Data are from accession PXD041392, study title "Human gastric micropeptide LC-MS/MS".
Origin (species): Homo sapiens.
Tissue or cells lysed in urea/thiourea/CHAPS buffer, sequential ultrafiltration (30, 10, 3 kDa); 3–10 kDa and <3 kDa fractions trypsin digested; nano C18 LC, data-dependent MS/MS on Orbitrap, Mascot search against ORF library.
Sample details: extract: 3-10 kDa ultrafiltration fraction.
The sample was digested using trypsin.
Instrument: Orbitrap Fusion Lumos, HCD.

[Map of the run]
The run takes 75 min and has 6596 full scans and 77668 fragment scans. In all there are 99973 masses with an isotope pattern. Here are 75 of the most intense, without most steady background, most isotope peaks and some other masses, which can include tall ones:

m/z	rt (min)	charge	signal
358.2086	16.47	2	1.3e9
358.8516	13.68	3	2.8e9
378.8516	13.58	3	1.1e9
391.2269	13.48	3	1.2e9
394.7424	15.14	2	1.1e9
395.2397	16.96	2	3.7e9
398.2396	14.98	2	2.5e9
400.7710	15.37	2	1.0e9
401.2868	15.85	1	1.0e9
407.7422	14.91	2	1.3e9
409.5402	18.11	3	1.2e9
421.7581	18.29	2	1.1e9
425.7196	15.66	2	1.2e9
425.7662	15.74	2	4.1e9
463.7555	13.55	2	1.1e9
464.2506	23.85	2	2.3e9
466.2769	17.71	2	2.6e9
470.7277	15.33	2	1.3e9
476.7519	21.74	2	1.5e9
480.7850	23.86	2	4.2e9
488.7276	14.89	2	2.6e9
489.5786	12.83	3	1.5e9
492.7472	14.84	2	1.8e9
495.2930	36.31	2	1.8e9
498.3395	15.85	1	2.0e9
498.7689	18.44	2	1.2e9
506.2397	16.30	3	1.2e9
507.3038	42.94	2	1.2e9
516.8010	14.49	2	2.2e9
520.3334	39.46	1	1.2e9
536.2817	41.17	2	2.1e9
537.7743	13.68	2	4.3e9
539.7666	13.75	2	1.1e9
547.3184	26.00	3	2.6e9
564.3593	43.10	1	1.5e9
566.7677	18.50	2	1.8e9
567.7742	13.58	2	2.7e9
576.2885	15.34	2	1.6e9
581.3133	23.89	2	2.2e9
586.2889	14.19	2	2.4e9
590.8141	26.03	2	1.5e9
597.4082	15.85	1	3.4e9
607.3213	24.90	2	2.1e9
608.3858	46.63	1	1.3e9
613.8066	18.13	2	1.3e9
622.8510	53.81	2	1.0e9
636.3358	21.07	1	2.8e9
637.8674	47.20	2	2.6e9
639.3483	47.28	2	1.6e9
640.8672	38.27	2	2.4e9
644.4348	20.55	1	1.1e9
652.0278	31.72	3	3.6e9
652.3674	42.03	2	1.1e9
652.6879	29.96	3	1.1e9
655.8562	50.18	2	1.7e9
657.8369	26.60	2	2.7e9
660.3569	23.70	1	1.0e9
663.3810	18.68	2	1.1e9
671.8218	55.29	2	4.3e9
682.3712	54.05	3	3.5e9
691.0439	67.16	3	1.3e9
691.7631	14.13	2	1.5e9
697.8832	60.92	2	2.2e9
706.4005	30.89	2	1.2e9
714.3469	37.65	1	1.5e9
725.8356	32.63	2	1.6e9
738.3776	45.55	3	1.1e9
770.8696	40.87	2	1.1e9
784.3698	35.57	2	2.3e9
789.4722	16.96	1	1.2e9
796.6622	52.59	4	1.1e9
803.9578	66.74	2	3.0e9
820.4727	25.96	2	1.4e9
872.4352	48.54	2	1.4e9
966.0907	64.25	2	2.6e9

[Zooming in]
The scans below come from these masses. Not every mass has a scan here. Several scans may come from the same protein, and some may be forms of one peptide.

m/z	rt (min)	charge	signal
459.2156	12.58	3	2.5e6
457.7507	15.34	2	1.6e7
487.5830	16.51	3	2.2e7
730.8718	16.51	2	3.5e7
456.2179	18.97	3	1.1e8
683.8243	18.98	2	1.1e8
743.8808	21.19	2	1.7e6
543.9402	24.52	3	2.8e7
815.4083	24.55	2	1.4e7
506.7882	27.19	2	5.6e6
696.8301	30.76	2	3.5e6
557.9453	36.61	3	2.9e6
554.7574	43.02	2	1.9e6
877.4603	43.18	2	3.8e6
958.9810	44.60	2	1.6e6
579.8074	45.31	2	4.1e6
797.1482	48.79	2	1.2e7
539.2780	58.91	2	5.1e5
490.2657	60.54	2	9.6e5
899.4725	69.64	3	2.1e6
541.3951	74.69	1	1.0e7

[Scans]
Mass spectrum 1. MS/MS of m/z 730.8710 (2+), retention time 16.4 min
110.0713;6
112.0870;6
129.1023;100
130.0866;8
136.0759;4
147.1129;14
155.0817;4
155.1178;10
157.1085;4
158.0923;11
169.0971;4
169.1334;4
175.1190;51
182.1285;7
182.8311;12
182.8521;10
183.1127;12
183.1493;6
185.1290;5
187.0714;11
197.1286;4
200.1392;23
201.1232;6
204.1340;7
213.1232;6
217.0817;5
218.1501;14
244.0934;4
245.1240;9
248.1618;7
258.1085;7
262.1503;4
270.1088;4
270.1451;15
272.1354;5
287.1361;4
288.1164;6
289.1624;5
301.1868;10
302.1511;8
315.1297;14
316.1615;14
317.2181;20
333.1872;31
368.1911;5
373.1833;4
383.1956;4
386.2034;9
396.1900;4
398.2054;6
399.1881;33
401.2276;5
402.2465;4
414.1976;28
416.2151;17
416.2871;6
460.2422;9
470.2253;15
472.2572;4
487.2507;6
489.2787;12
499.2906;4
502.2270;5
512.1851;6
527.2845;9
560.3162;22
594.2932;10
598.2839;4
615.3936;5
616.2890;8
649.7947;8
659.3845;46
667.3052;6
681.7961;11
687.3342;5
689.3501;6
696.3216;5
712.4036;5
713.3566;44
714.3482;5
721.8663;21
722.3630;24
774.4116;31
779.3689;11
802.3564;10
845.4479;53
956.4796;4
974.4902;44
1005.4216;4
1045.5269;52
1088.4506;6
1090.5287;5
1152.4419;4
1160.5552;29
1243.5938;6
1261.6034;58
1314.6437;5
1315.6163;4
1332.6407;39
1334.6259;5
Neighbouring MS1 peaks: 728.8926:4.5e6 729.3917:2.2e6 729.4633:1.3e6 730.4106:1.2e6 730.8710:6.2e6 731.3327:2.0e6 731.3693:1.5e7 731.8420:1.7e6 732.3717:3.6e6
Ions assigned:
* 175.1190 = y1
* 289.1624 = y2
* 402.2465 = y3
* 489.2787 = y4
* 560.3162 = y5
* 659.3845 = y6
* 774.4116 = y7
* 845.4479 = y8
* 974.4902 = y9
* 1045.5269 = y10
* 1160.5552 = y11
* 1261.6034 = y12
* 1332.6407 = y13
* 200.1392 = b2
* 301.1868 = b3
* 416.2151 = b4
* 487.2507 = b5
* 616.2890 = b6
* 687.3342 = b7
* 802.3564 = b8
* 157.1085 = y1-H2O
* 158.0923 = y1-NH3
* 272.1354 = y2-NH3
* 472.2572 = y4-NH3
* 956.4796 = y9-H2O
* 1243.5938 = y12-H2O
* 1315.6163 = y13-NH3
* 182.1285 = b2-H2O
* 183.1127 = b2-NH3
* 398.2054 = b4-H2O
* 399.1881 = b4-NH3
* 470.2253 = b5-NH3
* 598.2839 = b6-H2O
* 721.8663 = precursor-H2O²⁺
* 722.3630 = precursor-NH3²⁺
* 187.0714 = int DA
* 201.1232 = int SL
* 217.0817 = int TD
* 386.2034 = int ASLN
* 112.0870 = imm R-NH3
Matches:
- KATDAEADVASLNR, probability 0.99

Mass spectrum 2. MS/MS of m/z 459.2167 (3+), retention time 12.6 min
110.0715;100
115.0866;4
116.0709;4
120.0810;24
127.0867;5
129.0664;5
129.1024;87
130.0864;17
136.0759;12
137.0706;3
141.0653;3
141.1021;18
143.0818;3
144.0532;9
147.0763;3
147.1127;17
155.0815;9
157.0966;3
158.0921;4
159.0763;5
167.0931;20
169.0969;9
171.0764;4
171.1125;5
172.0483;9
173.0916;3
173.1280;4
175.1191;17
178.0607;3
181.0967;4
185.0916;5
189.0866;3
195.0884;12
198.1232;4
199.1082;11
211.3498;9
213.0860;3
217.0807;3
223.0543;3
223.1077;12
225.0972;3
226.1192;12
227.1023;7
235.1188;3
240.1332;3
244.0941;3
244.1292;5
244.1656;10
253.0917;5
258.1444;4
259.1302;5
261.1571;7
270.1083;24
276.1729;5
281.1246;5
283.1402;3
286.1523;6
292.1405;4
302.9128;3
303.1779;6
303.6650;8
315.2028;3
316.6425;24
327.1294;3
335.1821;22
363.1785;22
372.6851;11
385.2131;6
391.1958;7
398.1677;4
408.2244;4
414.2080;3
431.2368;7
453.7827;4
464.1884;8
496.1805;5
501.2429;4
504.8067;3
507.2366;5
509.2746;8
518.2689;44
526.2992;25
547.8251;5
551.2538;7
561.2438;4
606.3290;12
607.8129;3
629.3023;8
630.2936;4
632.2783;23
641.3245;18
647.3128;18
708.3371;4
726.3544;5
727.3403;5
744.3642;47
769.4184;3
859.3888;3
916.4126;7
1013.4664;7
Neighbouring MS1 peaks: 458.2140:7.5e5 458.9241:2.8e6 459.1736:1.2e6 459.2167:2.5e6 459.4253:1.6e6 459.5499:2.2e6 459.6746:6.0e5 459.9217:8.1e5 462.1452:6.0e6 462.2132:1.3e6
Ions assigned:
* 175.1191 = y1
* 303.1779 = y2
* 431.2368 = y3
* 518.2689 = y4
* 647.3128 = y5
* 744.3642 = y6
* 372.6851 = y6²⁺
* 859.3888 = y7
* 916.4126 = y8
* 1013.4664 = y9
* 507.2366 = y9²⁺
* 169.0969 = b2
* 226.1192 = b3
* 363.1785 = b4
* 259.1302 = b6²⁺
* 632.2783 = b7
* 316.6425 = b7²⁺
* 158.0921 = y1-NH3
* 286.1523 = y2-NH3
* 414.2080 = y3-NH3
* 501.2429 = y4-NH3
* 629.3023 = y5-H2O
* 726.3544 = y6-H2O
* 727.3403 = y6-NH3
* 141.1021 = a2
* 198.1232 = a3
* 335.1821 = a4
* 127.0867 = int PG-CO
* 129.0664 = int AG
* 155.0815 = int PG
* 167.0931 = int GH-CO
* 185.0916 = int DP-CO
* 189.0866 = int ES-CO
* 195.0884 = int GH
* 199.1082 = int PE-CO
* 213.0860 = int DP
* 217.0807 = int ES
* 227.1023 = int PE
* 235.1188 = int HP
* 270.1083 = int PGD
* 292.1405 = int GHP
* 110.0715 = imm H
Matches:
- [+26.0157]-AAGHPGDPESQQR, probability 0.85

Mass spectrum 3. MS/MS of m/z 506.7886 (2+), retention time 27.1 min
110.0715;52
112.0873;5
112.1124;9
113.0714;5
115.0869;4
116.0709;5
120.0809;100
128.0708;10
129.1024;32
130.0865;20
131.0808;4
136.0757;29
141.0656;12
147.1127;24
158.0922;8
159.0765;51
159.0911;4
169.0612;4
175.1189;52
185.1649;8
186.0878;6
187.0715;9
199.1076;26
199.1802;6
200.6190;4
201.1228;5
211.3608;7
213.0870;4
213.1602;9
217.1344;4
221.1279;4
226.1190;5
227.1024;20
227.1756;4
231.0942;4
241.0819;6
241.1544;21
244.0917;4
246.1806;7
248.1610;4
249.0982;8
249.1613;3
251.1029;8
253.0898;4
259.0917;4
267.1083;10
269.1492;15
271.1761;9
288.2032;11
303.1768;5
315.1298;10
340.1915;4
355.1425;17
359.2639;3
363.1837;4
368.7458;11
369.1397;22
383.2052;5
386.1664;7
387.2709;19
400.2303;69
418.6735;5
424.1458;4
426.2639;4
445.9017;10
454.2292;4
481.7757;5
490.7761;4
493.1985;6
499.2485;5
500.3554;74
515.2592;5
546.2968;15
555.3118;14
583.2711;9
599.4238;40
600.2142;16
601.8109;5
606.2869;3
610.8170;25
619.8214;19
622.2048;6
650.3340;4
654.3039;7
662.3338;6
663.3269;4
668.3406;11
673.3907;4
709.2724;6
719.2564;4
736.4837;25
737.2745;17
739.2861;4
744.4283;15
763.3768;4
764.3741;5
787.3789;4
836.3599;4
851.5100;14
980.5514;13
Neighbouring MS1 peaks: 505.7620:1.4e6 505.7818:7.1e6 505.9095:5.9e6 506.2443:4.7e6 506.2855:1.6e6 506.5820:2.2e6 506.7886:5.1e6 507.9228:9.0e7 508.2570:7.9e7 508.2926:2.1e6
Ions assigned:
* 147.1127 = y1
* 246.1806 = y2
* 359.2639 = y3
* 673.3907 = y6
* 744.4283 = y7
* 269.1492 = b2
* 340.1915 = b3
* 454.2292 = b4
* 583.2711 = b5
* 654.3039 = b6
* 129.1024 = y1-H2O
* 130.0865 = y1-NH3
* 112.1124 = a1
* 241.1544 = a2
Matches:
- [+26.0157]-IEANEALVK, probability 0.40

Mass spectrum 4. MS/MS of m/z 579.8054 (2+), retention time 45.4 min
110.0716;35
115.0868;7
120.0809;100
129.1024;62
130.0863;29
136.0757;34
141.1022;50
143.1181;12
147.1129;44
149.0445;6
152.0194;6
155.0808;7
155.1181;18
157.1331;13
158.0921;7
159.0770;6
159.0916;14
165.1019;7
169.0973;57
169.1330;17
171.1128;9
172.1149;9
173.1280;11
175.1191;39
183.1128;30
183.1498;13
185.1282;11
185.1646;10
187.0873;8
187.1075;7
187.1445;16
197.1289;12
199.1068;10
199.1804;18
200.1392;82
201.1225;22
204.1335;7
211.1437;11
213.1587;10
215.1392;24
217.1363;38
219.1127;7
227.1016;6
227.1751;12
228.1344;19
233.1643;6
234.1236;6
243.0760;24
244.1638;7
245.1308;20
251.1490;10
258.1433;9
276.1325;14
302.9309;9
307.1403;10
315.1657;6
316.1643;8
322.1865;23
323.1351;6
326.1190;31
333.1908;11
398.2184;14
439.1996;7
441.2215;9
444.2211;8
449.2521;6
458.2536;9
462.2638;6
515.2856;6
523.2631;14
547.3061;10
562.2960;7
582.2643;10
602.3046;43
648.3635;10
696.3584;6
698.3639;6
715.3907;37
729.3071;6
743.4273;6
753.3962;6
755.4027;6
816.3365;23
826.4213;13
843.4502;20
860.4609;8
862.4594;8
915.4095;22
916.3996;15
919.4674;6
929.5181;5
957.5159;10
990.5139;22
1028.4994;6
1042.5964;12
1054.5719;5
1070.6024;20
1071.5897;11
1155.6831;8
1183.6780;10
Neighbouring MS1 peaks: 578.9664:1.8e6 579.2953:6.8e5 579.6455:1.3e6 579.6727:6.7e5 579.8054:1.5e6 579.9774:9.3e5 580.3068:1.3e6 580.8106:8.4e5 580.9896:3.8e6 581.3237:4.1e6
Ions assigned:
* 175.1191 = y1
* 458.2536 = y3
* 602.3046 = y5
* 715.3907 = y6
* 843.4502 = y7
* 990.5139 = y8
* 169.0973 = b2
* 316.1643 = b3
* 444.2211 = b4
* 158.0921 = y1-NH3
* 441.2215 = y3-NH3
* 698.3639 = y6-NH3
* 826.4213 = y7-NH3
* 141.1022 = a2
* 258.1433 = int LGS
* 120.0809 = imm F
* 159.0916 = imm W
Matches:
- [+26.0157]-AAFQLGSPWR, probability 0.85

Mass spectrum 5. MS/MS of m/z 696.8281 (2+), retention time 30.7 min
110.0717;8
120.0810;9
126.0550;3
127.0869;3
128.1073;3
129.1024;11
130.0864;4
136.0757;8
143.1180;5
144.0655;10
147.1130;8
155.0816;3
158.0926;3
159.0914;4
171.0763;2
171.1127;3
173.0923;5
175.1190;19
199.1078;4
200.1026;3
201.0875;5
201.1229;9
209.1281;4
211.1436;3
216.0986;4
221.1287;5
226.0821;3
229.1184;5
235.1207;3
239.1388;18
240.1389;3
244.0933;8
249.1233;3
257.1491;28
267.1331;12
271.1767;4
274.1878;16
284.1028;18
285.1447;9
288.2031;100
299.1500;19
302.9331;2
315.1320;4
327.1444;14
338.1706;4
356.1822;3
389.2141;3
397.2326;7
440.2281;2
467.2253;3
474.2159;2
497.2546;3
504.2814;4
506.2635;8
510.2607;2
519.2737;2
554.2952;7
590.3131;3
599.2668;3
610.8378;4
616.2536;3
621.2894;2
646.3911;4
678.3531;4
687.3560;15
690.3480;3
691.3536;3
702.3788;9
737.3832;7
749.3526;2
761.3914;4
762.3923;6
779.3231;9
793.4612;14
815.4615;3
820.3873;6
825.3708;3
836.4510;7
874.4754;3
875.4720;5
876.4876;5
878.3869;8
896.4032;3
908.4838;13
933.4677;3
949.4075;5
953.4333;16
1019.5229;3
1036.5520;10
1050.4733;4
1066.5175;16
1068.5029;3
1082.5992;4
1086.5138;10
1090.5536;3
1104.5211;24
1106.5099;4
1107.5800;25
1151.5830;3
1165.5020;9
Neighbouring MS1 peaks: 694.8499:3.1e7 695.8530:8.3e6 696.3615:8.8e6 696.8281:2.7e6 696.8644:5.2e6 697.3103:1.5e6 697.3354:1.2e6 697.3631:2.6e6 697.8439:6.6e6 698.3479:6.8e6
Ions assigned:
* 175.1190 = y1
* 274.1878 = y2
* 389.2141 = y3
* 825.3708 = y7
* 896.4032 = y8
* 953.4333 = y9
* 1066.5175 = y10
* 327.1444 = b2
* 440.2281 = b3
* 497.2546 = b4
* 158.0926 = y1-NH3
* 299.1500 = a2
* 110.0717 = imm H
* 136.0757 = imm Y
Matches:
- [+26.0157]-YHLGAYTGDDVR, probability 0.85

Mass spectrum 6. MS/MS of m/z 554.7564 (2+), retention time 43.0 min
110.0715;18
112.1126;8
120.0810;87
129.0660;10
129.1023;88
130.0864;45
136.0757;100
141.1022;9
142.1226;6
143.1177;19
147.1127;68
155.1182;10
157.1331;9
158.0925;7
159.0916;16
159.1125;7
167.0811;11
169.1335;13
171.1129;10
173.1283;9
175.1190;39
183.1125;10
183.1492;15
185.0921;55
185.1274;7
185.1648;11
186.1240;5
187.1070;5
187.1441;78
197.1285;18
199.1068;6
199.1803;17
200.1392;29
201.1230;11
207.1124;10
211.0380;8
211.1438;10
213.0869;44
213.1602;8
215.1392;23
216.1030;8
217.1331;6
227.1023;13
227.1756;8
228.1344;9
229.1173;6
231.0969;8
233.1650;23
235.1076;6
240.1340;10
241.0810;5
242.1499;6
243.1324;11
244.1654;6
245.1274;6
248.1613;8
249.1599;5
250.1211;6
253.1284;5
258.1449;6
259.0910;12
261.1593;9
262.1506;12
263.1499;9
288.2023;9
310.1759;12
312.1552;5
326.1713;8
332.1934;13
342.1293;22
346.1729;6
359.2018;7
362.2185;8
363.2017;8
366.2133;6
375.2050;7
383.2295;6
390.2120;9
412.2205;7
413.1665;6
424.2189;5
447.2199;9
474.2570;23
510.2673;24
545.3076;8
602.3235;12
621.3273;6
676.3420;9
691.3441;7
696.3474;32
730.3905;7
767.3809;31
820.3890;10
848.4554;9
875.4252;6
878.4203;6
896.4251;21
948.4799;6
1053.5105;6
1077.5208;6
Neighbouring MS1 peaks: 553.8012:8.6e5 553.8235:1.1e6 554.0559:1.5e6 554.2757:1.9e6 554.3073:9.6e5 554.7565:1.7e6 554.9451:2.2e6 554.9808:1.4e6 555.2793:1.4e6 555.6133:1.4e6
Ions assigned:
* 175.1190 = y1
* 262.1506 = y2
* 363.2017 = y3
* 510.2673 = y4
* 696.3474 = y5
* 767.3809 = y6
* 896.4251 = y7
* 213.0869 = b2
* 342.1293 = b3
* 413.1665 = b4
* 158.0925 = y1-NH3
* 245.1274 = y2-NH3
* 346.1729 = y3-NH3
* 878.4203 = y7-H2O
* 185.0921 = a2
* 120.0810 = imm F
* 159.0916 = imm W
Matches:
- [+26.0157]-DAEAWFTSR, probability 0.85

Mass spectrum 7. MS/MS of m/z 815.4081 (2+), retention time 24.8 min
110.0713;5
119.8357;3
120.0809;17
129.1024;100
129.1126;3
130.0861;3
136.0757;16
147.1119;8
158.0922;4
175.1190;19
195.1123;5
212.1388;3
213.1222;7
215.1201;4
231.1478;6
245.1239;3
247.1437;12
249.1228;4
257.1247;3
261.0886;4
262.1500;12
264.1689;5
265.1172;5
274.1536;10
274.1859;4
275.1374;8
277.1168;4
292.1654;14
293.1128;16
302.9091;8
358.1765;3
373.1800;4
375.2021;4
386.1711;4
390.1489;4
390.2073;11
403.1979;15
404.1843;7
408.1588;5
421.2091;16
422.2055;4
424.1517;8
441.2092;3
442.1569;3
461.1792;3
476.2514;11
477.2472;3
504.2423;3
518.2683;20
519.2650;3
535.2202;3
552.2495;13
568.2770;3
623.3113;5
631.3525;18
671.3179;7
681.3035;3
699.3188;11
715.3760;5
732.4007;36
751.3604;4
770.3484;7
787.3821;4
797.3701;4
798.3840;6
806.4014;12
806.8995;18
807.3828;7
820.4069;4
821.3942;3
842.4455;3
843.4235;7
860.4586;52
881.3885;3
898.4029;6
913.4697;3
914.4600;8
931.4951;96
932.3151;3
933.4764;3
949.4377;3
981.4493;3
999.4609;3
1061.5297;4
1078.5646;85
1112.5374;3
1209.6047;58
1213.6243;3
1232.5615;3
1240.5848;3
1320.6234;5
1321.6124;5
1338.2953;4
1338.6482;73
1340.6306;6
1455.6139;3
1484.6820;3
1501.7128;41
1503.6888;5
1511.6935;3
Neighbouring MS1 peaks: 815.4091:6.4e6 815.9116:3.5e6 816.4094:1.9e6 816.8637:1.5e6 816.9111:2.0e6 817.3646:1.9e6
Ions assigned:
* 175.1190 = y1
* 262.1500 = y2
* 390.2073 = y3
* 518.2683 = y4
* 631.3525 = y5
* 732.4007 = y6
* 860.4586 = y7
* 931.4951 = y8
* 1078.5646 = y9
* 1209.6047 = y10
* 1338.6482 = y11
* 1501.7128 = y12
* 751.3604 = y12²⁺
* 292.1654 = b2
* 421.2091 = b3
* 552.2495 = b4
* 699.3188 = b5
* 770.3484 = b6
* 999.4609 = b8
* 1112.5374 = b9
* 158.0922 = y1-NH3
* 245.1239 = y2-NH3
* 373.1800 = y3-NH3
* 715.3760 = y6-NH3
* 842.4455 = y7-H2O
* 1061.5297 = y9-NH3
* 1321.6124 = y11-NH3
* 1484.6820 = y12-NH3
* 274.1536 = b2-H2O
* 275.1374 = b2-NH3
* 403.1979 = b3-H2O
* 404.1843 = b3-NH3
* 535.2202 = b4-NH3
* 681.3035 = b5-H2O
* 881.3885 = b7-NH3
* 981.4493 = b8-H2O
* 264.1689 = a2
* 671.3179 = a5
* 806.4014 = precursor-H2O²⁺
* 806.8995 = precursor-NH3²⁺
* 257.1247 = int QQ
* 261.0886 = int EM
* 265.1172 = int YE-CO
* 293.1128 = int YE
* 390.1489 = int EMF-H2O
* 408.1588 = int EMF
* 424.1517 = int YEM
* 120.0809 = imm F
* 129.1126 = imm R
* 136.0757 = imm Y
Matches:
- KYEMFAQTLQQSR, probability 0.99

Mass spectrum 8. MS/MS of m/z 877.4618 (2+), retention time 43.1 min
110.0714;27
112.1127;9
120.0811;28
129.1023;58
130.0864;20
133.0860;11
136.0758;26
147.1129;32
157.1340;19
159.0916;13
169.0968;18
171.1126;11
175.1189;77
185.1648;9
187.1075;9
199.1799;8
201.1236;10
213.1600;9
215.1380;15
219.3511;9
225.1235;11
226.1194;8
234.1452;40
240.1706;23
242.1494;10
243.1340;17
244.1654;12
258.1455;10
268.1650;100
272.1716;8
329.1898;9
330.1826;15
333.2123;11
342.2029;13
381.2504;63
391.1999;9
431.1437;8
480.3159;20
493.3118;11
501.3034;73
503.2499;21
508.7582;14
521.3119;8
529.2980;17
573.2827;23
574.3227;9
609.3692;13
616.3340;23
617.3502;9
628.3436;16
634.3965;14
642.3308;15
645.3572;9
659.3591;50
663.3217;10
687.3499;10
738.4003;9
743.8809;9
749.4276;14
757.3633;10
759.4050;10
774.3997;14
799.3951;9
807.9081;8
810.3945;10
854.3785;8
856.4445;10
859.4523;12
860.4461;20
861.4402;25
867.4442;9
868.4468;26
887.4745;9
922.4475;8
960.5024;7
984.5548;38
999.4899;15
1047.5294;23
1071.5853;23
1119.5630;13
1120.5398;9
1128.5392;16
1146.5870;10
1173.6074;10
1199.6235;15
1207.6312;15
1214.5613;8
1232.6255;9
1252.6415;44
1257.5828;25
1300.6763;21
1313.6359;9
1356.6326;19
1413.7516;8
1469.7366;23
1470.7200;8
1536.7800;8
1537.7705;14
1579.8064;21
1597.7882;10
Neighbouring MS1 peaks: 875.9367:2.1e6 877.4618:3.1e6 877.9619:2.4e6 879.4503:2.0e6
Ions assigned:
* 175.1189 = y1
* 503.2499 = y4
* 659.3591 = y5
* 774.3997 = y6
* 887.4745 = y7
* 508.7582 = y8²⁺
* 573.2827 = y9²⁺
* 687.3499 = y11²⁺
* 743.8809 = y12²⁺
* 807.9081 = y13²⁺
* 268.1650 = b2
* 381.2504 = b3
* 480.3159 = b4
* 609.3692 = b5
* 738.4003 = b6
* 867.4442 = b7
* 1579.8064 = b13
* 642.3308 = y5-NH3
* 757.3633 = y6-NH3
* 999.4899 = y8-NH3
* 1128.5392 = y9-NH3
* 1257.5828 = y10-NH3
* 1356.6326 = y11-NH3
* 1469.7366 = y12-NH3
* 1597.7882 = y13-NH3
* 799.3951 = y13-NH3²⁺
* 112.1127 = a1
* 240.1706 = a2
* 868.4468 = precursor-H2O²⁺
* 342.2029 = int LVE
Matches:
- [+26.0157]-IQLVEEELDRAQER, probability 0.90

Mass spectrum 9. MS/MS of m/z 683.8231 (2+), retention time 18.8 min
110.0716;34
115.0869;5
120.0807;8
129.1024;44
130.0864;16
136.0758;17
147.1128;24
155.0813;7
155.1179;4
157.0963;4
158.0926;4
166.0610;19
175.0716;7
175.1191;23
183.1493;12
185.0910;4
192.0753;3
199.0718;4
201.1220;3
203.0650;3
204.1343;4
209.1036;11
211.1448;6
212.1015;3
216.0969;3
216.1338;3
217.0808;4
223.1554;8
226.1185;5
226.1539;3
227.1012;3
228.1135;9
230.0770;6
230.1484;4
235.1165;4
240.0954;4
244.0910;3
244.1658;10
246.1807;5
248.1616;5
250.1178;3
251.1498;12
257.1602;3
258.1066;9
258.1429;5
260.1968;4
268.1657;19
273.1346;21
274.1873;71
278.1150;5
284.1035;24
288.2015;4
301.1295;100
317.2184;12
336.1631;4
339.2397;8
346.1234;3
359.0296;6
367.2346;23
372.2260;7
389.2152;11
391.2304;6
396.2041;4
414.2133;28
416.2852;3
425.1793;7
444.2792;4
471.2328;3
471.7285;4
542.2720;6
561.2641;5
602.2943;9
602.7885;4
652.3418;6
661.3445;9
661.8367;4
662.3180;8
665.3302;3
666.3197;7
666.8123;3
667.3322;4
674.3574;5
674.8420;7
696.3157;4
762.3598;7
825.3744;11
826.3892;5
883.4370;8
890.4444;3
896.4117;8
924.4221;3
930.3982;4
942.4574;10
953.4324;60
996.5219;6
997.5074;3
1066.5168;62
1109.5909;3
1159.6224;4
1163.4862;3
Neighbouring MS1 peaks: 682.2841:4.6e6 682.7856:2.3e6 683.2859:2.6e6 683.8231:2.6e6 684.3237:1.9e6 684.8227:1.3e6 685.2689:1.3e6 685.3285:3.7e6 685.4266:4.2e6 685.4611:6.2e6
Relative to scan 5, the neutral mass is about 26.01 Da lighter. The peaks in common include scan 5's y1, y2, y3, y7, y8, y9 and y10. Moved by the same mass: scan 5's b2 to 301.1295, b3 to 414.2133, b4 to 471.2328.
Ions assigned:
* 175.1191 = y1
* 274.1873 = y2
* 389.2152 = y3
* 561.2641 = y5
* 825.3744 = y7
* 896.4117 = y8
* 953.4324 = y9
* 1066.5168 = y10
* 602.2943 = y11²⁺
* 301.1295 = b2
* 414.2133 = b3
* 471.2328 = b4
* 542.2720 = b5
* 158.0926 = y1-NH3
* 257.1602 = y2-NH3
* 396.2041 = b3-H2O
* 273.1346 = a2
* 223.1554 = int HL-CO
* 251.1498 = int HL
* 110.0716 = imm H
* 136.0758 = imm Y
Matches:
- YHLGAYTGDDVR, probability 0.99

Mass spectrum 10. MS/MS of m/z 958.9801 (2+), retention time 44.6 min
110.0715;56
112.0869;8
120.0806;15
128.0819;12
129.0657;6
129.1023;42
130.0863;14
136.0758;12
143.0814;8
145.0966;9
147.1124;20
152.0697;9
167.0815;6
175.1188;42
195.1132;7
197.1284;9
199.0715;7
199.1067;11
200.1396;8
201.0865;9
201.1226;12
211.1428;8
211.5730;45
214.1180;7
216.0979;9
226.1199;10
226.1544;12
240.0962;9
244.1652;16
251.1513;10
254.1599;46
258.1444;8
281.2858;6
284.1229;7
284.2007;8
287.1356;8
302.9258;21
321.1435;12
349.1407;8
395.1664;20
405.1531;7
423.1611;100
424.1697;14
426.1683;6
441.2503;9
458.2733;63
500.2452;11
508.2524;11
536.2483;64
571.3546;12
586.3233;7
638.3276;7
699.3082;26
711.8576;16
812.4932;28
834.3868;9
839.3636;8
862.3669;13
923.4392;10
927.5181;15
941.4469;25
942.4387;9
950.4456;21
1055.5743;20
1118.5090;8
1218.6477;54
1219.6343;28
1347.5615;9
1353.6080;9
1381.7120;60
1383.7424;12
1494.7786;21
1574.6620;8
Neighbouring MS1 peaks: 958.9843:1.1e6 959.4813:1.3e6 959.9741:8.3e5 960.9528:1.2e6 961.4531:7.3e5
Ions assigned:
* 175.1188 = y1
* 458.2733 = y4
* 571.3546 = y5
* 812.4932 = y7
* 927.5181 = y8
* 1055.5743 = y9
* 1218.6477 = y10
* 1381.7120 = y11
* 1494.7786 = y12
* 423.1611 = b3
* 536.2483 = b4
* 699.3082 = b5
* 862.3669 = b6
* 441.2503 = y4-NH3
* 405.1531 = b3-H2O
* 395.1664 = a3
* 508.2524 = a4
* 197.1284 = int PV
* 211.1428 = int LP
* 251.1513 = int HL
* 110.0715 = imm H
* 112.0869 = imm R-NH3
* 136.0758 = imm Y
Matches:
- [+27.9949]-EQHLYYQDQLLPVSR, probability 0.70

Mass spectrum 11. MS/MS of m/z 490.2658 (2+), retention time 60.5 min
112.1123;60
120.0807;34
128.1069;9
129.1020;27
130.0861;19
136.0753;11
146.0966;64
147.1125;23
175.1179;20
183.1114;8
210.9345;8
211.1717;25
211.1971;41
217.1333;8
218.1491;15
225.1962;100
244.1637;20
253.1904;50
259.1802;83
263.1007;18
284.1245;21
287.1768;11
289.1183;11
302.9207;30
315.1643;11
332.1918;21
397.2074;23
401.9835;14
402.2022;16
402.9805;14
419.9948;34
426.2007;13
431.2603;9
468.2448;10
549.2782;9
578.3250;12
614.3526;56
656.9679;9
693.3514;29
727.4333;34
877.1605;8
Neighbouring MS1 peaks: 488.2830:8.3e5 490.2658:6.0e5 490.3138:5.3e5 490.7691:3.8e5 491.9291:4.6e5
Ions assigned:
* 147.1125 = y1
* 218.1491 = y2
* 332.1918 = y3
* 431.2603 = y4
* 578.3250 = y5
* 693.3514 = y6
* 287.1768 = b2
* 402.2022 = b3
* 129.1020 = y1-H2O
* 130.0861 = y1-NH3
* 315.1643 = y3-NH3
* 112.1123 = a1
* 259.1802 = a2
* 120.0807 = imm F
Matches:
- [+26.0157]-LFDFVNAK, probability 0.90

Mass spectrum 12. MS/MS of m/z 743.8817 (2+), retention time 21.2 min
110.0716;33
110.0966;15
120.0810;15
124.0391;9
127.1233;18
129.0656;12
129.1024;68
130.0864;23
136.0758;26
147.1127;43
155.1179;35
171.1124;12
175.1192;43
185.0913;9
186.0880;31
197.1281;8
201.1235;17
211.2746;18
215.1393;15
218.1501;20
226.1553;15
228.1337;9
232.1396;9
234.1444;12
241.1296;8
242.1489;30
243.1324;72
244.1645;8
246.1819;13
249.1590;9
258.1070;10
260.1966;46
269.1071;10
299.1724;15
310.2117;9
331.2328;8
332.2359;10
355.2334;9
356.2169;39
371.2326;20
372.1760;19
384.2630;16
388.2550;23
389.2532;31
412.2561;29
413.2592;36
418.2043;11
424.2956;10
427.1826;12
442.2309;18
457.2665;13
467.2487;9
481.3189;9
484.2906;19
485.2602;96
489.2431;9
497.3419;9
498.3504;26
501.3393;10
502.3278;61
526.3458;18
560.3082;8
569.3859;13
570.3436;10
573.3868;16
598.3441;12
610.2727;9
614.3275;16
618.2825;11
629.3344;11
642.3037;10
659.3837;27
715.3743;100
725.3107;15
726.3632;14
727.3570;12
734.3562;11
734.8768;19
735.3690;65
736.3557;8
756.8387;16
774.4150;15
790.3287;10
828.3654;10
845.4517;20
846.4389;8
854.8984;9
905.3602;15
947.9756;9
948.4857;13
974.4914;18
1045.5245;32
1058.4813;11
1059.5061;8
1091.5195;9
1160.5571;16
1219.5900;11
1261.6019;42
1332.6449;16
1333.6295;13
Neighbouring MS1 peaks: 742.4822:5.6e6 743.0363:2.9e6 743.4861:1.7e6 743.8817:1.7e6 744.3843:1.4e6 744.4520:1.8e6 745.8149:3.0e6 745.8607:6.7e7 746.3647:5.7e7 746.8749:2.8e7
Against scan 1, this peptide measures about 26.02 Da heavier. Recurring here: scan 1's y6, y7, y8, y9, y10, y11, y12 and y13. Shifted by that mass: that scan's b2 to 226.1553, b4 to 442.2309, b6 to 642.3037, b8 to 828.3654.
Ions assigned:
* 175.1192 = y1
* 659.3837 = y6
* 774.4150 = y7
* 845.4517 = y8
* 974.4914 = y9
* 1045.5245 = y10
* 1160.5571 = y11
* 1261.6019 = y12
* 1332.6449 = y13
* 155.1179 = b1
* 226.1553 = b2
* 442.2309 = b4
* 642.3037 = b6
* 828.3654 = b8
* 127.1233 = a1
* 734.8768 = precursor-H2O²⁺
* 735.3690 = precursor-NH3²⁺
Matches:
- [+26.0157]-KATDAEADVASLNR, probability 0.70

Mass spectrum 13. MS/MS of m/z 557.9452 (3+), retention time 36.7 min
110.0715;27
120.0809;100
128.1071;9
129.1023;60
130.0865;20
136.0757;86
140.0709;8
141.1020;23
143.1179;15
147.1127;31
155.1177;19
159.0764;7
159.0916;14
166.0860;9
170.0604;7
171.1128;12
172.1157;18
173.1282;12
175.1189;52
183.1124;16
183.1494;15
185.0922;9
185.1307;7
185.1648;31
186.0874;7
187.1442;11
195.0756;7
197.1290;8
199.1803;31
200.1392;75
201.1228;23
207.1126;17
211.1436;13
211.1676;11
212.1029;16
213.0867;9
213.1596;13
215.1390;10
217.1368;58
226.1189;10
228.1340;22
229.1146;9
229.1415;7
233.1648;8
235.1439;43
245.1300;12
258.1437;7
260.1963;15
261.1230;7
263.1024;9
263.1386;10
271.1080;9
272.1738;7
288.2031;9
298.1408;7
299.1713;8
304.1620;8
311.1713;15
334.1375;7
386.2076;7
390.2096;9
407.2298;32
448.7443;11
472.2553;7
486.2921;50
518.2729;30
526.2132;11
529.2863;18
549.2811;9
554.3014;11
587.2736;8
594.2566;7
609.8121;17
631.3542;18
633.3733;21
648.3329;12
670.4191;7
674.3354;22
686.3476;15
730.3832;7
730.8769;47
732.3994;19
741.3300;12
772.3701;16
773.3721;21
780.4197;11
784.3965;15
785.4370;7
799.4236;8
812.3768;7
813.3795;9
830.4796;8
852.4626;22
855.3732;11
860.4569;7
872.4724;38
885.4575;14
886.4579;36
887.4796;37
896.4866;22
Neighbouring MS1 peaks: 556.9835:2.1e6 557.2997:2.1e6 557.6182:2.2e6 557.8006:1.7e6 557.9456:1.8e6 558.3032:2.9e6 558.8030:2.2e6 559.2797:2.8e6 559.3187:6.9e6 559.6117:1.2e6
Ions assigned:
* 175.1189 = y1
* 390.2096 = y3
* 518.2729 = y4
* 631.3542 = y5
* 732.3994 = y6
* 860.4569 = y7
* 155.1177 = b1
* 594.2566 = b4
* 741.3300 = b5
* 812.3768 = b6
* 120.0809 = imm F
* 136.0757 = imm Y
Matches:
- [+26.0157]-KYEM[+15.9949]FAQTLQQSR, probability 0.40

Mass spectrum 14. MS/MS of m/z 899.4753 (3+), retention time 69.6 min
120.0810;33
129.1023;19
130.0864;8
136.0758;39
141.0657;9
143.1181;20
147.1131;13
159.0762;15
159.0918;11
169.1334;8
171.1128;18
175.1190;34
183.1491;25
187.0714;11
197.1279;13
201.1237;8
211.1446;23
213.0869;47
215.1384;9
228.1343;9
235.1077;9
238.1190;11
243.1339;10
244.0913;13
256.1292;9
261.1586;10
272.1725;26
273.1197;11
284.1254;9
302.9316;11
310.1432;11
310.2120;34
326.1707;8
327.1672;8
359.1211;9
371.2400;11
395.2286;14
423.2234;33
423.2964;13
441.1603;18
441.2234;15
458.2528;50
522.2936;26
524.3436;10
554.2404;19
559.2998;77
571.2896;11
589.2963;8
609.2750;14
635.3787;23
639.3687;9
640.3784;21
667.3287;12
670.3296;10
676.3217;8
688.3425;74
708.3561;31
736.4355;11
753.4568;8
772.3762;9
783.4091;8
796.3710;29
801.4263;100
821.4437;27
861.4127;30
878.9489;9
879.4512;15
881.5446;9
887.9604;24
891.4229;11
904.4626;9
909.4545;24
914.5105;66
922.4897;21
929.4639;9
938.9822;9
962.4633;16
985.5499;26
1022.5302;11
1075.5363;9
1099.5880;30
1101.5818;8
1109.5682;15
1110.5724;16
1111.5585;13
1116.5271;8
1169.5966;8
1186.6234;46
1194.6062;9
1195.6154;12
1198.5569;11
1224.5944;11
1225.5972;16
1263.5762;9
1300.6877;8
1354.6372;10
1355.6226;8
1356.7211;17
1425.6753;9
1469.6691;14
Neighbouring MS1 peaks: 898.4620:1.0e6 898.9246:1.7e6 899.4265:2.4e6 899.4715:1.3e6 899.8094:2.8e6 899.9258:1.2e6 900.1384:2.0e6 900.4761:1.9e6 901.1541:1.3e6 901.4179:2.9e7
Ions assigned:
* 175.1190 = y1
* 458.2528 = y3
* 559.2998 = y4
* 688.3425 = y5
* 801.4263 = y6
* 914.5105 = y7
* 985.5499 = y8
* 1099.5880 = y9
* 1186.6234 = y10
* 1356.7211 = y12
* 887.9604 = y16²⁺
* 187.0714 = b2
* 284.1254 = b3
* 708.3561 = b7
* 821.4437 = b8
* 922.4897 = b9
* 441.2234 = y3-NH3
* 670.3296 = y5-H2O
* 783.4091 = y6-H2O
* 1169.5966 = y10-NH3
* 878.9489 = y16-H2O²⁺
* 879.4512 = y16-NH3²⁺
* 159.0762 = a2
* 256.1292 = a3
* 143.1181 = int GL-CO
* 171.1128 = int GL
* 183.1491 = int PI-CO
* 197.1279 = int LT-H2O
* 201.1237 = int LS
* 211.1446 = int PI
* 213.0869 = int PD
* 215.1384 = int LT
* 243.1339 = int LE
* 273.1197 = int SNA
* 310.2120 = int PIV
* 326.1707 = int DPI
* 423.2234 = int PDPI
* 423.2964 = int PIVL
* 522.2936 = int PDPIV
* 524.3436 = int PIVLT
* 589.2963 = int PGTYGL
* 635.3787 = int PDPIVL
* 136.0758 = imm Y
* 159.0918 = imm W
Matches:
- GEPDPIVLTPGTYGLSNALLETPWR, probability 0.99

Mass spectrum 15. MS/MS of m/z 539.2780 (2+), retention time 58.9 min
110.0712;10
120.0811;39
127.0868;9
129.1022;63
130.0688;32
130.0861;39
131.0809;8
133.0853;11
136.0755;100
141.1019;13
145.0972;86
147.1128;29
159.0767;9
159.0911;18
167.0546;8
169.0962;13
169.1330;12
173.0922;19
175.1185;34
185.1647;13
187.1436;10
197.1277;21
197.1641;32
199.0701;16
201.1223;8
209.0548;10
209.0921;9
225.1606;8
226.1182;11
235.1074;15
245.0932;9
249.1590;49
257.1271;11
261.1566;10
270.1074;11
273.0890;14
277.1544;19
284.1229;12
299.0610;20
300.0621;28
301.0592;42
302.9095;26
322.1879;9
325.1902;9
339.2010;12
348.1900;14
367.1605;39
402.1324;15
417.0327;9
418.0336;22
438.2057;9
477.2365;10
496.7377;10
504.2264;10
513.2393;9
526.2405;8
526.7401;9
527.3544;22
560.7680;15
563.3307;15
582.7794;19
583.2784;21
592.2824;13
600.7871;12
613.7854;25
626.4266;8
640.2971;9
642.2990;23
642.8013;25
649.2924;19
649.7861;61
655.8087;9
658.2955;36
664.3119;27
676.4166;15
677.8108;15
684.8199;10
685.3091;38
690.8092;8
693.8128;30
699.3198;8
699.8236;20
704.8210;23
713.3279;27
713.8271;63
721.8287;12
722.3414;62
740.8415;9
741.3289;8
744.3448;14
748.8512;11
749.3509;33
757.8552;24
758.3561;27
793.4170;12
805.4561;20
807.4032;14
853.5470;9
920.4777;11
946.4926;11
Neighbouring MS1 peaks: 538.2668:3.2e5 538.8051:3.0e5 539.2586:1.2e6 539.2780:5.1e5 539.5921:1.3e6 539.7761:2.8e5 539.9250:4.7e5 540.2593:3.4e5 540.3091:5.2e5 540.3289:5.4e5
Ions assigned:
* 175.1185 = y1
* 322.1879 = y2
* 563.3307 = y4
* 676.4166 = y5
* 805.4561 = y6
* 920.4777 = y7
* 273.0890 = b2
* 402.1324 = b3
* 130.0688 = a1
* 245.0932 = a2
* 120.0811 = imm F
Matches:
- [+26.0157]-MDELQLFR, probability 0.35

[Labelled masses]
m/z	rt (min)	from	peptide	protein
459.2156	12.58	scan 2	[+26.0157]-AAGHPGDPESQQR	TLN1
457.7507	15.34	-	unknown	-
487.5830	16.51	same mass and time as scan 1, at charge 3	KATDAEADVASLNR	TPM1 (or a close relative)
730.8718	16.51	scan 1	KATDAEADVASLNR	TPM1 (or a close relative)
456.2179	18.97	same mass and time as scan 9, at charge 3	YHLGAYTGDDVR	TPSB2 (or a close relative)
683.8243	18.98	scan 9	YHLGAYTGDDVR	TPSB2 (or a close relative)
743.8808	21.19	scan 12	[+26.0157]-KATDAEADVASLNR (uncertain)	TPM1 (or a close relative), if the peptide is right
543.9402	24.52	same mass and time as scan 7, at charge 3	KYEMFAQTLQQSR	VCP
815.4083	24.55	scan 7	KYEMFAQTLQQSR	VCP
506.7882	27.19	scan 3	[+26.0157]-IEANEALVK (only a guess)	ATP5F1D, if the peptide is right
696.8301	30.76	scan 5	[+26.0157]-YHLGAYTGDDVR	TPSB2 (or a close relative)
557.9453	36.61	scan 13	[+26.0157]-KYEM[+15.9949]FAQTLQQSR (only a guess)	VCP, if the peptide is right
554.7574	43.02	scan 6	[+26.0157]-DAEAWFTSR	KRT19 (or a close relative)
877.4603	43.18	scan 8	[+26.0157]-IQLVEEELDRAQER	TPM1 (or a close relative)
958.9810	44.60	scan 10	[+27.9949]-EQHLYYQDQLLPVSR (uncertain)	TPSB2 (or a close relative), if the peptide is right
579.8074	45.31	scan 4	[+26.0157]-AAFQLGSPWR	ALDH2
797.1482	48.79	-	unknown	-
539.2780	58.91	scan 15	[+26.0157]-MDELQLFR (only a guess)	VCP, if the peptide is right
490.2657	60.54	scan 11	[+26.0157]-LFDFVNAK	SSRP1
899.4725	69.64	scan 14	GEPDPIVLTPGTYGLSNALLETPWR	TANGO2
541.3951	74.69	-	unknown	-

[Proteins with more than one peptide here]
- Scans 1 and 8: 2 peptides of Tropomyosin alpha-1 chain (TPM1, P09493). These scans cover residues 77-90 and 92-105 of its 284 residues. Each could also come from a close relative. Scan 12 may belong here too.